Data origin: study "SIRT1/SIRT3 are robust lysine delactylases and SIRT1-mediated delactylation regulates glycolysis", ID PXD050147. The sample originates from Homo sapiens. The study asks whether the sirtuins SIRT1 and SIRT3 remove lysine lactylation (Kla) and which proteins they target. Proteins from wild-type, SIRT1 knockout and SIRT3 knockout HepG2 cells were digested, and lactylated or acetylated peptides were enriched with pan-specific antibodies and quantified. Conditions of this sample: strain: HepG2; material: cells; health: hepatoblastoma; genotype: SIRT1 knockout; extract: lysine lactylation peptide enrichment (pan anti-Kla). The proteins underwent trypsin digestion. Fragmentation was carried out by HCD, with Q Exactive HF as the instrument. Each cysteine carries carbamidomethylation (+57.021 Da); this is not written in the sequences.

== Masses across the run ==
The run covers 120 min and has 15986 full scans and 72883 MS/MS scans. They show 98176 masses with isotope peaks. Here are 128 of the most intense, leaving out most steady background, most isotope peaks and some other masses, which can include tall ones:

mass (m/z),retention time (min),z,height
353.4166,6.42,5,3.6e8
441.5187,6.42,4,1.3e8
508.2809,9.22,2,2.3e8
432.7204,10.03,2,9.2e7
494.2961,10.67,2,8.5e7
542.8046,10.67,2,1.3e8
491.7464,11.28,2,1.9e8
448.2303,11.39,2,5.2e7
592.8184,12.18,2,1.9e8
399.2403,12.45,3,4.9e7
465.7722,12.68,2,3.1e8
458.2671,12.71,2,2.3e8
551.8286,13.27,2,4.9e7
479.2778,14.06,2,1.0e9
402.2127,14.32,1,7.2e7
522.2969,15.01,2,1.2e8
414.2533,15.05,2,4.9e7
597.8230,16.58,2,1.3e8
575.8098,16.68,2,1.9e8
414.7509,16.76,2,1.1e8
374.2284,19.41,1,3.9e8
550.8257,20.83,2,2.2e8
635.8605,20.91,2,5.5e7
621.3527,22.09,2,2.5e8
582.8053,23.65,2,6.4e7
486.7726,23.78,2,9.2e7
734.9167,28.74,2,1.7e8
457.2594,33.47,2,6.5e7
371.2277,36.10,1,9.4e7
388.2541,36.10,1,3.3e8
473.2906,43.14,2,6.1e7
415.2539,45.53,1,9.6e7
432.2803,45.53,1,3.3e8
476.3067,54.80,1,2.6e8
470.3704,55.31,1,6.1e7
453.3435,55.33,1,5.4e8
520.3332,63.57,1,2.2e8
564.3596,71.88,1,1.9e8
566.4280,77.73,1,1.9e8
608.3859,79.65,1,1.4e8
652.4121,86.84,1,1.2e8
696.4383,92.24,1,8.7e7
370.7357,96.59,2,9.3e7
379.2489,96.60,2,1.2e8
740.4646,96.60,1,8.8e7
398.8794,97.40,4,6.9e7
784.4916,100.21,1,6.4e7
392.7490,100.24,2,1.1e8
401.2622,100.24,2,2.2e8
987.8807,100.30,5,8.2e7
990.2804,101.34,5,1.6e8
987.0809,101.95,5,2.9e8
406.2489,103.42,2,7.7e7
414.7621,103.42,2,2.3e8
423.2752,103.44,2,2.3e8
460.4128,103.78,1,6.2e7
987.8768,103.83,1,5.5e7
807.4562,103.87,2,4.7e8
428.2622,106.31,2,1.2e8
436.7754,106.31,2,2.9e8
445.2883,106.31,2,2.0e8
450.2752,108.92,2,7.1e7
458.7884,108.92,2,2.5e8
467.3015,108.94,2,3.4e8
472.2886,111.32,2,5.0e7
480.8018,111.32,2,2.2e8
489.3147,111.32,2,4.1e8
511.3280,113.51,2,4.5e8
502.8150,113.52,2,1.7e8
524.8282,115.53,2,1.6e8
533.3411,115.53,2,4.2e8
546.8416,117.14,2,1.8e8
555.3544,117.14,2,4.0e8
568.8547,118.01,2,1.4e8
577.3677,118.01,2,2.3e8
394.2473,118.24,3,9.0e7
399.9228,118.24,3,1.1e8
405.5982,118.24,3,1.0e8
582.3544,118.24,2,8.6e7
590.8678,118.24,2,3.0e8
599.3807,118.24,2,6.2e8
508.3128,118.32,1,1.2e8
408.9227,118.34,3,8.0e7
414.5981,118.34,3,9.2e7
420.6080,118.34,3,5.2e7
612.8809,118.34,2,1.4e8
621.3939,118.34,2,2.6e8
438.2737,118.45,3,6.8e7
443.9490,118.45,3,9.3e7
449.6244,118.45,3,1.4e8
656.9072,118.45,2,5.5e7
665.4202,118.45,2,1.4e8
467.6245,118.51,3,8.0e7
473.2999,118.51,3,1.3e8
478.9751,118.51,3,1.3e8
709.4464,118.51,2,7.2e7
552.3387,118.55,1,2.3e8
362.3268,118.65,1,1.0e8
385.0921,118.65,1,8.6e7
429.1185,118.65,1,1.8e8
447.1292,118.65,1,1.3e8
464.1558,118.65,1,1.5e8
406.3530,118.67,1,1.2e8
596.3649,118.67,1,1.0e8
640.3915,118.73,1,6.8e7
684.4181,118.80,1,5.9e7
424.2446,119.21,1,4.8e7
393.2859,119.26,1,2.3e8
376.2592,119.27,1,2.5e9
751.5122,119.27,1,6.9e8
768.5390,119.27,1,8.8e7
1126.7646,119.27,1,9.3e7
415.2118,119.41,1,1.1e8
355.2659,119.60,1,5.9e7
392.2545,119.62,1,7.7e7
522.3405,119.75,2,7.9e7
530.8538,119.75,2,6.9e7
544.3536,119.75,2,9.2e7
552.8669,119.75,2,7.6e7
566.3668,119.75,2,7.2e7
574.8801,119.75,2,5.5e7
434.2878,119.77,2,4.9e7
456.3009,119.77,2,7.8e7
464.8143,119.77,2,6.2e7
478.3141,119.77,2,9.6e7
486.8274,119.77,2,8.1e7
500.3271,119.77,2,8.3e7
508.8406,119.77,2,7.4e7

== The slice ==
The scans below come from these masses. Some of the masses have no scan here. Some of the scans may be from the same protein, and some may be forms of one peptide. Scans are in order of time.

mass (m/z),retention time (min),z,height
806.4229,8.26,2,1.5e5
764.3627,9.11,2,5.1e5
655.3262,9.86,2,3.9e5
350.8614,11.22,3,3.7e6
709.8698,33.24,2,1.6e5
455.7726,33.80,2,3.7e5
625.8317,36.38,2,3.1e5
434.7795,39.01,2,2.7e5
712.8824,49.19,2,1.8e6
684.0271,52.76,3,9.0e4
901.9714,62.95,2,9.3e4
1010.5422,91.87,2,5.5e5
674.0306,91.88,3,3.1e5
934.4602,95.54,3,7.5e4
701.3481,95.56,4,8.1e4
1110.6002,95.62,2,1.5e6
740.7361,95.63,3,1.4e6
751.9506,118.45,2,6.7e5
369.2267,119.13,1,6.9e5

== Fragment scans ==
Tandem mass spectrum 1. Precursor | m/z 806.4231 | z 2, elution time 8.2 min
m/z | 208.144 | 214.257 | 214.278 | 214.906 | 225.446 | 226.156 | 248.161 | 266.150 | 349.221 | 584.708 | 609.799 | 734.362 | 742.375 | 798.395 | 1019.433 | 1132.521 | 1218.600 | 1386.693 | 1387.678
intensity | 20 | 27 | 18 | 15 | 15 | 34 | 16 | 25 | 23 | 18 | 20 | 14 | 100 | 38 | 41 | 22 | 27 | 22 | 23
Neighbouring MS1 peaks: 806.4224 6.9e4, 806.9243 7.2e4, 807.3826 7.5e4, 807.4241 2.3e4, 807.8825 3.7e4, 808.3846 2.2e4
Interpretation: KPPAPK[Lactyl]STQENNTK, probability 35% or another sequence or form, probability 65%
Source protein: Nucleolysin TIAR (TIAL1, Q01085), if the peptide is right
Fragment assignments:
y(13)(2+) 742.38
b(2) 226.16
y(10) 1218.60
internal PPA 266.15
y(12) 1386.69
b(2)-H2O 208.14
y(10)(2+) 609.80
y(2) 248.16

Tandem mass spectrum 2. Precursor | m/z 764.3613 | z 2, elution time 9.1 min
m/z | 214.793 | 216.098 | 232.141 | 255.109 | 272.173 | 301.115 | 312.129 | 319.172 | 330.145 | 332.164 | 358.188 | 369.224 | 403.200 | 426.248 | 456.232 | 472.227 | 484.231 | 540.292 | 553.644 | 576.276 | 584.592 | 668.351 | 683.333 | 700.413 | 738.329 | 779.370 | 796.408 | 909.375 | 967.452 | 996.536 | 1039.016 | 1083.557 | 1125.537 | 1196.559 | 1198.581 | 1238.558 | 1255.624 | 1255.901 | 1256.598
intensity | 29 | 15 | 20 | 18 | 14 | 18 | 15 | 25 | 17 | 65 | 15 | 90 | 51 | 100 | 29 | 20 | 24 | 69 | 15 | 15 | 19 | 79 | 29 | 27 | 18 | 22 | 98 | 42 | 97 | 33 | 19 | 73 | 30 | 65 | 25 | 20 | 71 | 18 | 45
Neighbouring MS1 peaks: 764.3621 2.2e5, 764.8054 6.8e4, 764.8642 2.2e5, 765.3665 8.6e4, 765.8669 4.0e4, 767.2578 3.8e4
Interpretation: GSQGDSK[Lactyl]QQNGPPR, probability 75% or another sequence or form, probability 25%
Source protein: PDZ and LIM domain protein 5 (PDLIM5, Q96HC4), if the peptide is right
Fragment assignments:
y(4) 426.25
y(7) 796.41
y(3) 369.22
y(6) 668.35
y(9) 1083.56
y(11) 1255.62
y(5) 540.29
y(8) 996.54
y(12)-H2O(2+) 683.33
y(10) 1198.58
y(7)-NH3 779.37
b(12)-H2O 1238.56
internal QGD 301.12
b(3)-H2O 255.11
b(4) 330.15
b(4)-H2O 312.13
internal SQ 216.10
y(2) 272.17

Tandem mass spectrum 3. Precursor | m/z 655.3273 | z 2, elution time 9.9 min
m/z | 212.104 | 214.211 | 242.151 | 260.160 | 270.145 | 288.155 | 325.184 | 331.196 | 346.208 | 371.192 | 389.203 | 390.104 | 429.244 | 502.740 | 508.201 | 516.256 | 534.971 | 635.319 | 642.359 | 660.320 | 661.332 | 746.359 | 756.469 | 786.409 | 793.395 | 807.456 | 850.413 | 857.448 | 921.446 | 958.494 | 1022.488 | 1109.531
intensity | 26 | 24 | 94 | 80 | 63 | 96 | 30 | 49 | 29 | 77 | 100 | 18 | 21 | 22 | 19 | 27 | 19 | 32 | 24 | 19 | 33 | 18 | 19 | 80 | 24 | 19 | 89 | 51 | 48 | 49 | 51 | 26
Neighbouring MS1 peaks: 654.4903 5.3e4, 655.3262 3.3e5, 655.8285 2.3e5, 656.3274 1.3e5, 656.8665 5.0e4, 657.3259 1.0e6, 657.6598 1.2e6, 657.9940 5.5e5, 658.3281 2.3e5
Interpretation: K[Lactyl]STAGSAAAM[Oxidation]AGAK, probability 90%
Source protein: Chromatin-remodeling ATPase INO80 (INO80, Q9ULG1)
Fragment assignments:
b(3) 389.20
b(2) 288.16
y(10) 850.41
a(2) 260.16
y(10)-CH4SO 786.41
b(3)-H2O 371.19
b(2)-H2O 270.15
y(11)-CH4SO 857.45
y(12) 1022.49
y(12)-CH4SO 958.49
y(11) 921.45
y(7) 635.32
y(4) 346.21
y(13) 1109.53
y(8)-CH4SO 642.36
y(9) 793.40
y(12)-H2O(2+) 502.74
y(5)-CH4SO 429.24
b(8) 746.36

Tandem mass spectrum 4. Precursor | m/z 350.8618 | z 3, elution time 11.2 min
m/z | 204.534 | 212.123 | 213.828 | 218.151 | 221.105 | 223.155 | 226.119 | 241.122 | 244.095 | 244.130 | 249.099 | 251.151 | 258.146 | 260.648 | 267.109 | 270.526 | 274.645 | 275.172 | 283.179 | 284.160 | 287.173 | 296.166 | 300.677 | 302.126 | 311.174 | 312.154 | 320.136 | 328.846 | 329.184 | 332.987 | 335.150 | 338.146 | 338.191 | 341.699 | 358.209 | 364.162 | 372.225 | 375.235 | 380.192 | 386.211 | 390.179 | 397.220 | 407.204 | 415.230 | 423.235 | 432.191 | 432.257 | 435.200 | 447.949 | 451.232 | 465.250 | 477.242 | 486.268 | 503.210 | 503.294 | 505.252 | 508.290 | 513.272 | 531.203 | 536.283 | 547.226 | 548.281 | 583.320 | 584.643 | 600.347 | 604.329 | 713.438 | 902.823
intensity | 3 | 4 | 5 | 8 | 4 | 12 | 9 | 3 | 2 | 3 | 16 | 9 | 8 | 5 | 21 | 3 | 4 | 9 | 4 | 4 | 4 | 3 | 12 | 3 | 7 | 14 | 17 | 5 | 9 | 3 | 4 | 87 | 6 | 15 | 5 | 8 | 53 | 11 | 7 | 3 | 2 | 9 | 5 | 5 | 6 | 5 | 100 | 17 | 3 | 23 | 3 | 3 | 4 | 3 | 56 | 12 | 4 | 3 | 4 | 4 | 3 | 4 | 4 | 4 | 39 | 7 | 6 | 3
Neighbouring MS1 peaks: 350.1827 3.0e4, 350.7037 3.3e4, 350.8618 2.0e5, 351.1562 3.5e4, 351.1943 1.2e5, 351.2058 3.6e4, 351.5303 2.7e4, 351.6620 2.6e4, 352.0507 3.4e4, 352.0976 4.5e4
Interpretation: AEHIPAGK[Lactyl]R, probability 75% or another sequence or form, probability 25%
Source protein: PDZ and LIM domain protein 5 (PDLIM5, Q96HC4), if the peptide is right
Fragment assignments:
y(3) 432.26
b(3) 338.15
y(4) 503.29
y(5) 600.35
b(4) 451.23
internal EH 267.11
b(3)-H2O 320.14
internal EH-H2O 249.10
internal HI-CO 223.16
y(5)(2+) 300.68
y(2) 375.24
internal HI 251.15
internal AGK[Lactyl] 329.18
b(4)(2+) 226.12
internal GK[Lactyl] 258.15
internal EHI 380.19
a(4) 423.24
y(6) 713.44
y(2)-NH3 358.21
y(3)-NH3 415.23
b(5) 548.28
b(5)(2+) 274.65
y(5)-NH3 583.32
y(4)-NH3 486.27

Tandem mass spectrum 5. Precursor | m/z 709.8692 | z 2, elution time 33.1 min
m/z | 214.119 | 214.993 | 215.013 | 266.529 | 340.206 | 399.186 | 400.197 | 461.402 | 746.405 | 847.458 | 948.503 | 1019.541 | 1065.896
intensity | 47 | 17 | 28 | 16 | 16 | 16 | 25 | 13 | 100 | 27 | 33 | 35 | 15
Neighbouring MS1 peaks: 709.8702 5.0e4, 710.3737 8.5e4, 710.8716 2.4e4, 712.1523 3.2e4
Interpretation: VNWATTPSSQK[Lactyl]K, probability 35% or another sequence or form, probability 65%
Source protein: Nucleolysin TIAR (TIAL1, Q01085) (or a close relative), if the peptide is right
Fragment assignments:
y(6) 746.41
b(2) 214.12
y(9) 1019.54
y(8) 948.50
y(7) 847.46
b(3) 400.20

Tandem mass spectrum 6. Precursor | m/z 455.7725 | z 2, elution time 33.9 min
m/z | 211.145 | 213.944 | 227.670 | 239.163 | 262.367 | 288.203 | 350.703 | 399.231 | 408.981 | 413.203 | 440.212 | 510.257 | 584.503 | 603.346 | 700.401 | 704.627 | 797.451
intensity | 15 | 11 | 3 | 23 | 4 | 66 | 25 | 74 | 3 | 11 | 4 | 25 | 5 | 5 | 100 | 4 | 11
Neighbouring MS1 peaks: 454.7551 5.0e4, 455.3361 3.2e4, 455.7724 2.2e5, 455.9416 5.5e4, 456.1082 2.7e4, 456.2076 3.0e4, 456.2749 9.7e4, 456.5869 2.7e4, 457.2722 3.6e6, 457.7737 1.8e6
Interpretation: LPPK[Lactyl]DLR, probability 90%
Source protein: Probable ATP-dependent RNA helicase DDX6 (DDX6, P26196)
Fragment assignments:
y(5) 700.40
y(6)(2+) 399.23
y(2) 288.20
internal PPK[Lactyl]D 510.26
y(5)(2+) 350.70
b(2) 211.15
y(6) 797.45
internal PK[Lactyl]D 413.20
y(4) 603.35

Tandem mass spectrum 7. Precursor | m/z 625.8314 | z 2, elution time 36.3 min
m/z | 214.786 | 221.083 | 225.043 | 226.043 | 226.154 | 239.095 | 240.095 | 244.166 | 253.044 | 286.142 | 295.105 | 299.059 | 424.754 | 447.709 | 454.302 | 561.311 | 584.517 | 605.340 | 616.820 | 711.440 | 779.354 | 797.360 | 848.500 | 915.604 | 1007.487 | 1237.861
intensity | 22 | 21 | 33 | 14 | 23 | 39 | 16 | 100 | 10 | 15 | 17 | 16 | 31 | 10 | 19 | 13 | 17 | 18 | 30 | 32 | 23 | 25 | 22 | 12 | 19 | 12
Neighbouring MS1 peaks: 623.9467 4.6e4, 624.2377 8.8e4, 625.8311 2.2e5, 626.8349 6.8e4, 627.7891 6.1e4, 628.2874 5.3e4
Interpretation: ESWHGK[Lactyl]PLPK, probability 75% or another sequence or form, probability 25%
Source protein: Transketolase (TKT, P29401), if the peptide is right
Fragment assignments:
y(2) 244.17
y(6) 711.44
y(7)(2+) 424.75
prec-H2O(2+) 616.82
b(6) 797.36
y(2)-H2O 226.15
b(6)-H2O 779.35
y(7) 848.50
y(4) 454.30
b(8) 1007.49
y(9)(2+) 561.31
b(7)(2+) 447.71

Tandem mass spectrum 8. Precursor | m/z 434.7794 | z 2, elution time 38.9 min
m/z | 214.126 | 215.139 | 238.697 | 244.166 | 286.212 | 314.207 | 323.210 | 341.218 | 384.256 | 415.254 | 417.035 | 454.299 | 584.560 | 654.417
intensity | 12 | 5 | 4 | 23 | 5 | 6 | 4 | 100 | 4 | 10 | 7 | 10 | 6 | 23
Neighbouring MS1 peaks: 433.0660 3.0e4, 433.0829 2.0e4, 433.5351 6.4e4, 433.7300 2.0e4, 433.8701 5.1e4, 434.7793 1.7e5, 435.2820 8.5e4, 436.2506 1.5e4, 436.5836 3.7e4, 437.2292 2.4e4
Interpretation: TLK[Lactyl]LPPK, probability 75% or another sequence or form, probability 25%
Source protein: Probable ATP-dependent RNA helicase DDX6 (DDX6, P26196), if the peptide is right
Fragment assignments:
y(3) 341.22
y(5) 654.42
y(2) 244.17
b(3) 415.25
y(4) 454.30
internal LK[Lactyl] 314.21
b(2) 215.14
internal LK[Lactyl]-CO 286.21
y(3)-H2O 323.21
y(6)(2+) 384.26

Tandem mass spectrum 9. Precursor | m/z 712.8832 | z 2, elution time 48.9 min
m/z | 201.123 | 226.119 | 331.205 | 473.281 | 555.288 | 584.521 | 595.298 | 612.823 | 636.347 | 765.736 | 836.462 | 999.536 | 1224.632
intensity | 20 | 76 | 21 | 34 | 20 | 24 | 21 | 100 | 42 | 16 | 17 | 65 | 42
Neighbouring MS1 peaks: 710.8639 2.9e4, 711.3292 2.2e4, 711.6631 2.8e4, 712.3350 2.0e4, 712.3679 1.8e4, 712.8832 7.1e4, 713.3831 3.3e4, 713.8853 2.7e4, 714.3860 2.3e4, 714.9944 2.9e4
Interpretation: TVPQYK[Lactyl]YAAGVR, probability 75% or another sequence or form, probability 25%
Source protein: Polyadenylate-binding protein 1 (PABPC1, P11940), if the peptide is right
Fragment assignments:
y(10)(2+) 612.82
internal PQ 226.12
y(8) 999.54
y(6) 636.35
y(10) 1224.63
y(5) 473.28
y(3) 331.21
b(2) 201.12
y(7) 836.46

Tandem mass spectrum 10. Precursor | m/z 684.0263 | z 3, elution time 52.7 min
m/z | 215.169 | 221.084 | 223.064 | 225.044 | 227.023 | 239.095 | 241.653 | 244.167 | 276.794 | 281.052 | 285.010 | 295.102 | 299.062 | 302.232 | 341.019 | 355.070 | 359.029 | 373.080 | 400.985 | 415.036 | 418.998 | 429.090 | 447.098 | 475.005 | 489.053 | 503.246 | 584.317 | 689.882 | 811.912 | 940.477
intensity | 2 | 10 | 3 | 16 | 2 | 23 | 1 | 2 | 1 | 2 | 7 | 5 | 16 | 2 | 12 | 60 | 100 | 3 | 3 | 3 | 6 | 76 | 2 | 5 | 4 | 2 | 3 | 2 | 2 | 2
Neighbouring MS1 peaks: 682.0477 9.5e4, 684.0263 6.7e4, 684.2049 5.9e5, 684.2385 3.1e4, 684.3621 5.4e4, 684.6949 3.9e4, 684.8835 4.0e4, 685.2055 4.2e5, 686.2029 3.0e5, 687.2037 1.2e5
Interpretation: GITGVEDK[Lactyl]ESWHGKPLPK, probability 20% or GITGVEDKESWHGK[Lactyl]PLPK, probability 15% or another sequence or form, probability 65%
Positional isomers that this scan does not fully resolve.
Source protein: Transketolase (TKT, P29401), if the peptide is right
Fragment assignments (first sequence):
y(16)(2+) 940.48
y(2) 244.17
y(13)(2+) 811.91
y(11)(2+) 689.88

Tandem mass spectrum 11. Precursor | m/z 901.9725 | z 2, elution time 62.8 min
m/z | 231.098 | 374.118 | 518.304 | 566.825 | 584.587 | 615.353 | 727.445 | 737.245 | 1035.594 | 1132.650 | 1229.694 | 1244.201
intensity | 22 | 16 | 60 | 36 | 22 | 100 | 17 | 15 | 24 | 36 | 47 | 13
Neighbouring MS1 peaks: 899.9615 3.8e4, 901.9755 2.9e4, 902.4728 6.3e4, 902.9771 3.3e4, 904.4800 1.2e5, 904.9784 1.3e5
Interpretation: EDEISPPPPNPVVK[Lactyl]GR, probability 40% or another sequence or form, probability 60%
Source protein: cAMP-dependent protein kinase type I-alpha regulatory subunit (PRKAR1A, P10644), if the peptide is right
Fragment assignments:
y(11)(2+) 615.35
y(9)(2+) 518.30
y(11) 1229.69
y(10) 1132.65
y(10)(2+) 566.83
y(9) 1035.59
y(6) 727.45
b(3) 374.12

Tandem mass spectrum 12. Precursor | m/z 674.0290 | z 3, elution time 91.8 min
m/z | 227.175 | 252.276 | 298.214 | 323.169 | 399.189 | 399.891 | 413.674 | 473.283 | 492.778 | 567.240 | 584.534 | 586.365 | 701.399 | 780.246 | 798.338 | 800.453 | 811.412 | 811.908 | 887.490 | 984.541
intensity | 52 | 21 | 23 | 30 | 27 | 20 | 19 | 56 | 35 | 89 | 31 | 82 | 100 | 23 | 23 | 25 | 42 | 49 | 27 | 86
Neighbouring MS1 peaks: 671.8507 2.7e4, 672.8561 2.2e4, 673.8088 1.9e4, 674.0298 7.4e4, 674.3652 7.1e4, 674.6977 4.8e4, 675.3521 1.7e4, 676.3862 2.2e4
Interpretation: ILATPPQEDAPSVDIANIR, probability 99%
Source protein: Transketolase (TKT, P29401)
Fragment assignments:
y(6) 701.40
internal PPQED 567.24
y(9) 984.54
y(5) 586.37
y(4) 473.28
b(2) 227.18
y(15)(2+) isotope 811.91
y(15)(2+) 811.41
y(9)(2+) 492.78
internal PPQ 323.17
y(8) 887.49
internal PSVD 399.19
y(7) 800.45
b(3) 298.21

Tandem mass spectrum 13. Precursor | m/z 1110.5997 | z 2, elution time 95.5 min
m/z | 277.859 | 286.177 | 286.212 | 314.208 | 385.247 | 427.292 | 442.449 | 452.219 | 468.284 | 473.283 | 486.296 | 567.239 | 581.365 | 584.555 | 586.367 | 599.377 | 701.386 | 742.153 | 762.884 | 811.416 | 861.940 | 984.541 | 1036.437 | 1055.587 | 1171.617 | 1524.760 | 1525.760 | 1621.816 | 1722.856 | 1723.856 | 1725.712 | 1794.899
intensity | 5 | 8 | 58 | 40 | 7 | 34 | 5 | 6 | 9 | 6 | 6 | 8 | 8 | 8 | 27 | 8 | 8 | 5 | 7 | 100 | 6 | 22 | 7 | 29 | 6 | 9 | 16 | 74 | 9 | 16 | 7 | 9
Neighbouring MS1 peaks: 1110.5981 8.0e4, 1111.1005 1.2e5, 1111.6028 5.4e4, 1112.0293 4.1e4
Relative to scan 12, this peptide measures about 200.12 Da heavier. Shared peaks include scan 12's y(4), y(5), y(6), y(9) and y(15)(2+). Shifted by that mass: that scan's b(2) to 427.29 (b(3) here).
Interpretation: K[Lactyl]ILATPPQEDAPSVDIANIR, probability 75% or another sequence or form, probability 25%
Source protein: Transketolase (TKT, P29401), if the peptide is right
Fragment assignments:
y(15)(2+) 811.42
y(15) 1621.82
a(2) 286.21
b(2) 314.21
b(3) 427.29
y(10) 1055.59
y(5) 586.37
y(9) 984.54
y(16) isotope 1723.86
y(14) isotope 1525.76
y(16) 1722.86
y(14) 1524.76
b(5) 599.38
internal PPQED 567.24
b(5)-H2O 581.37
y(6) 701.39
internal LAT 286.18
y(14)(2+) 762.88
y(4) 473.28
y(16)(2+) 861.94

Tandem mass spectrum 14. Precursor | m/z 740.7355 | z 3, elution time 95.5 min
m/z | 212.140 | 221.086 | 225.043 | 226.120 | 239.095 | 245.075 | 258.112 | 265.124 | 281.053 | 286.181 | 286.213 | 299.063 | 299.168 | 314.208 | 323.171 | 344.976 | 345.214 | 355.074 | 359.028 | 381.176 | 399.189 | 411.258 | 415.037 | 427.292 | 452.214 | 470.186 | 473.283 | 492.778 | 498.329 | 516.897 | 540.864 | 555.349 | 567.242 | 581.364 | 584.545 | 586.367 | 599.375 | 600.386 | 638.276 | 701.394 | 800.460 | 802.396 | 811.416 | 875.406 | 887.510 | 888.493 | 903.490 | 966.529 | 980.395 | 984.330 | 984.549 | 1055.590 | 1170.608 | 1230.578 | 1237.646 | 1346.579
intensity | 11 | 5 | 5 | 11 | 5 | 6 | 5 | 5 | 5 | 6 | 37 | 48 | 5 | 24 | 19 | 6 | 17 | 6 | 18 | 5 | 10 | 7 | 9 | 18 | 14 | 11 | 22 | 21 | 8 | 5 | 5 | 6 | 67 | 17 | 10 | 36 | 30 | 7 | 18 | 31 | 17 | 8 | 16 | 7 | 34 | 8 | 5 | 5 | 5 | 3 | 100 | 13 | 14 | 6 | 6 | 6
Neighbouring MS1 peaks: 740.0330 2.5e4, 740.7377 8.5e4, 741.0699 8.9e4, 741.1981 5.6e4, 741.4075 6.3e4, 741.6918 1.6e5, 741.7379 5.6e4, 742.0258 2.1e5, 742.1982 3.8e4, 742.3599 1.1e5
Against scan 12, the neutral mass is about 200.12 Da heavier. The peaks in common include that scan's y(4), y(5), y(6), y(7), y(9), y(9)(2+) and y(15)(2+). Shifted by that mass: scan 12's b(2) to 427.29 (b(3) here), b(3) to 498.33 (b(4) here).
Interpretation: K[Lactyl]ILATPPQEDAPSVDIANIR, probability 75% or another sequence or form, probability 25%
Source protein: Transketolase (TKT, P29401), if the peptide is right
Fragment assignments:
y(9) 984.55
internal PPQED 567.24
a(2) 286.21
y(5) 586.37
y(6) 701.39
b(5) 599.38
b(2) 314.21
y(4) 473.28
y(9)(2+) 492.78
internal PPQ 323.17
b(3) 427.29
internal PPQEDA 638.28
b(5)-H2O 581.36
y(7) 800.46
y(15)(2+) 811.42
internal PPQE 452.21
y(11) 1170.61
y(10) 1055.59
internal PQED 470.19
internal PQ 226.12
internal PSVD 399.19
b(4) 498.33
internal ED 245.08
y(9)-H2O 966.53

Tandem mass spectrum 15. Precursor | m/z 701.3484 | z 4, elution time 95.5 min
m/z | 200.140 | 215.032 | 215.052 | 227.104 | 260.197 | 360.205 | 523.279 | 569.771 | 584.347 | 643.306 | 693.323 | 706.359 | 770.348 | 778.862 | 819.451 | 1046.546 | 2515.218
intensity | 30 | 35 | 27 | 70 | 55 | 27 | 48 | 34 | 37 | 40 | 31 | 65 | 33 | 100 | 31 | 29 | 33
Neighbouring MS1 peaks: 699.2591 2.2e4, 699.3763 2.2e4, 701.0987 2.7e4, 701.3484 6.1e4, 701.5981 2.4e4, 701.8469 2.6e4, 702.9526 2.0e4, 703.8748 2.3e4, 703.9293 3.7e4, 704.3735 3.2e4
Interpretation: K[Lactyl]DTSNHFHVFVGDLSPEITTEDIK via the M+1 peak, probability 40% or another sequence or form, probability 60%
Source protein: Nucleolysin TIAR (TIAL1, Q01085), if the peptide is right
Fragment assignments:
b(13)(2+) 778.86
internal PE 227.10
y(6) 706.36
y(2) 260.20
y(9)(2+) 523.28
b(10)(2+) 643.31
b(9)(2+) 569.77
b(13)-NH3(2+) 770.35
y(7) 819.45

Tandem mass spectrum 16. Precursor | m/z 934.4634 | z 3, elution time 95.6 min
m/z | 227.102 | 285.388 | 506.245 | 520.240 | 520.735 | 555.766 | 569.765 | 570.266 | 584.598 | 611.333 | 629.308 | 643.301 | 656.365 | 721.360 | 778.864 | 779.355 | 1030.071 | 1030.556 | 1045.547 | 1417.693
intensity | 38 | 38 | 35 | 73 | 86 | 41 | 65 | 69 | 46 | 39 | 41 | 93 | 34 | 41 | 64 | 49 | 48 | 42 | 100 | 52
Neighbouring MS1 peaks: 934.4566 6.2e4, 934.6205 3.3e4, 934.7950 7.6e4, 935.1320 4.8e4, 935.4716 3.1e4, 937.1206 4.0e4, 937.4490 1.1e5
Interpretation: K[Lactyl]DTSNHFHVFVGDLSPEITTEDIK, probability 40% or another sequence or form, probability 60%
Source protein: Nucleolysin TIAR (TIAL1, Q01085), if the peptide is right
Fragment assignments:
y(9) 1045.55
b(10)(2+) 643.30
b(8)(2+) 520.24
b(9)(2+) isotope 570.27
b(9)(2+) 569.77
b(13)(2+) 778.86
y(13) 1417.69
b(12)(2+) 721.36
internal PE 227.10

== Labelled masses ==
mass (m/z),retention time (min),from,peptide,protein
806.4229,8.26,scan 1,KPPAPK[Lactyl]STQENNTK (only a guess),"TIAL1, if the peptide is right"
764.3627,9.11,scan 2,GSQGDSK[Lactyl]QQNGPPR (uncertain),"PDLIM5, if the peptide is right"
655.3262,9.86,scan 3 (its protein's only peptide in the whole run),K[Lactyl]STAGSAAAM[Oxidation]AGAK,INO80 (rests on one peptide)
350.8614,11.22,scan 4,AEHIPAGK[Lactyl]R (uncertain),"PDLIM5, if the peptide is right"
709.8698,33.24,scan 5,VNWATTPSSQK[Lactyl]K (only a guess),"TIAL1 (or a close relative), if the peptide is right"
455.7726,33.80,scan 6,LPPK[Lactyl]DLR,DDX6
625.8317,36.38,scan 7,ESWHGK[Lactyl]PLPK (uncertain),"TKT, if the peptide is right"
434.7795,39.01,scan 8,TLK[Lactyl]LPPK (uncertain),"DDX6, if the peptide is right"
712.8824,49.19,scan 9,TVPQYK[Lactyl]YAAGVR (uncertain),"PABPC1, if the peptide is right"
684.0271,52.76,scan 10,GITGVEDK[Lactyl]ESWHGKPLPK (only a guess),"TKT, if the peptide is right"
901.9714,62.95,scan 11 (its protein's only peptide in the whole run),EDEISPPPPNPVVK[Lactyl]GR (only a guess),"PRKAR1A, if the peptide is right (rests on one peptide)"
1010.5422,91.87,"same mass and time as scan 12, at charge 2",ILATPPQEDAPSVDIANIR,TKT
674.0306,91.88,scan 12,ILATPPQEDAPSVDIANIR,TKT
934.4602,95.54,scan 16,K[Lactyl]DTSNHFHVFVGDLSPEITTEDIK (only a guess),"TIAL1, if the peptide is right"
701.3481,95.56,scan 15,K[Lactyl]DTSNHFHVFVGDLSPEITTEDIK via the M+1 peak (only a guess),"TIAL1, if the peptide is right"
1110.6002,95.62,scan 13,K[Lactyl]ILATPPQEDAPSVDIANIR (uncertain),"TKT, if the peptide is right"
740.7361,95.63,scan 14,K[Lactyl]ILATPPQEDAPSVDIANIR (uncertain),"TKT, if the peptide is right"
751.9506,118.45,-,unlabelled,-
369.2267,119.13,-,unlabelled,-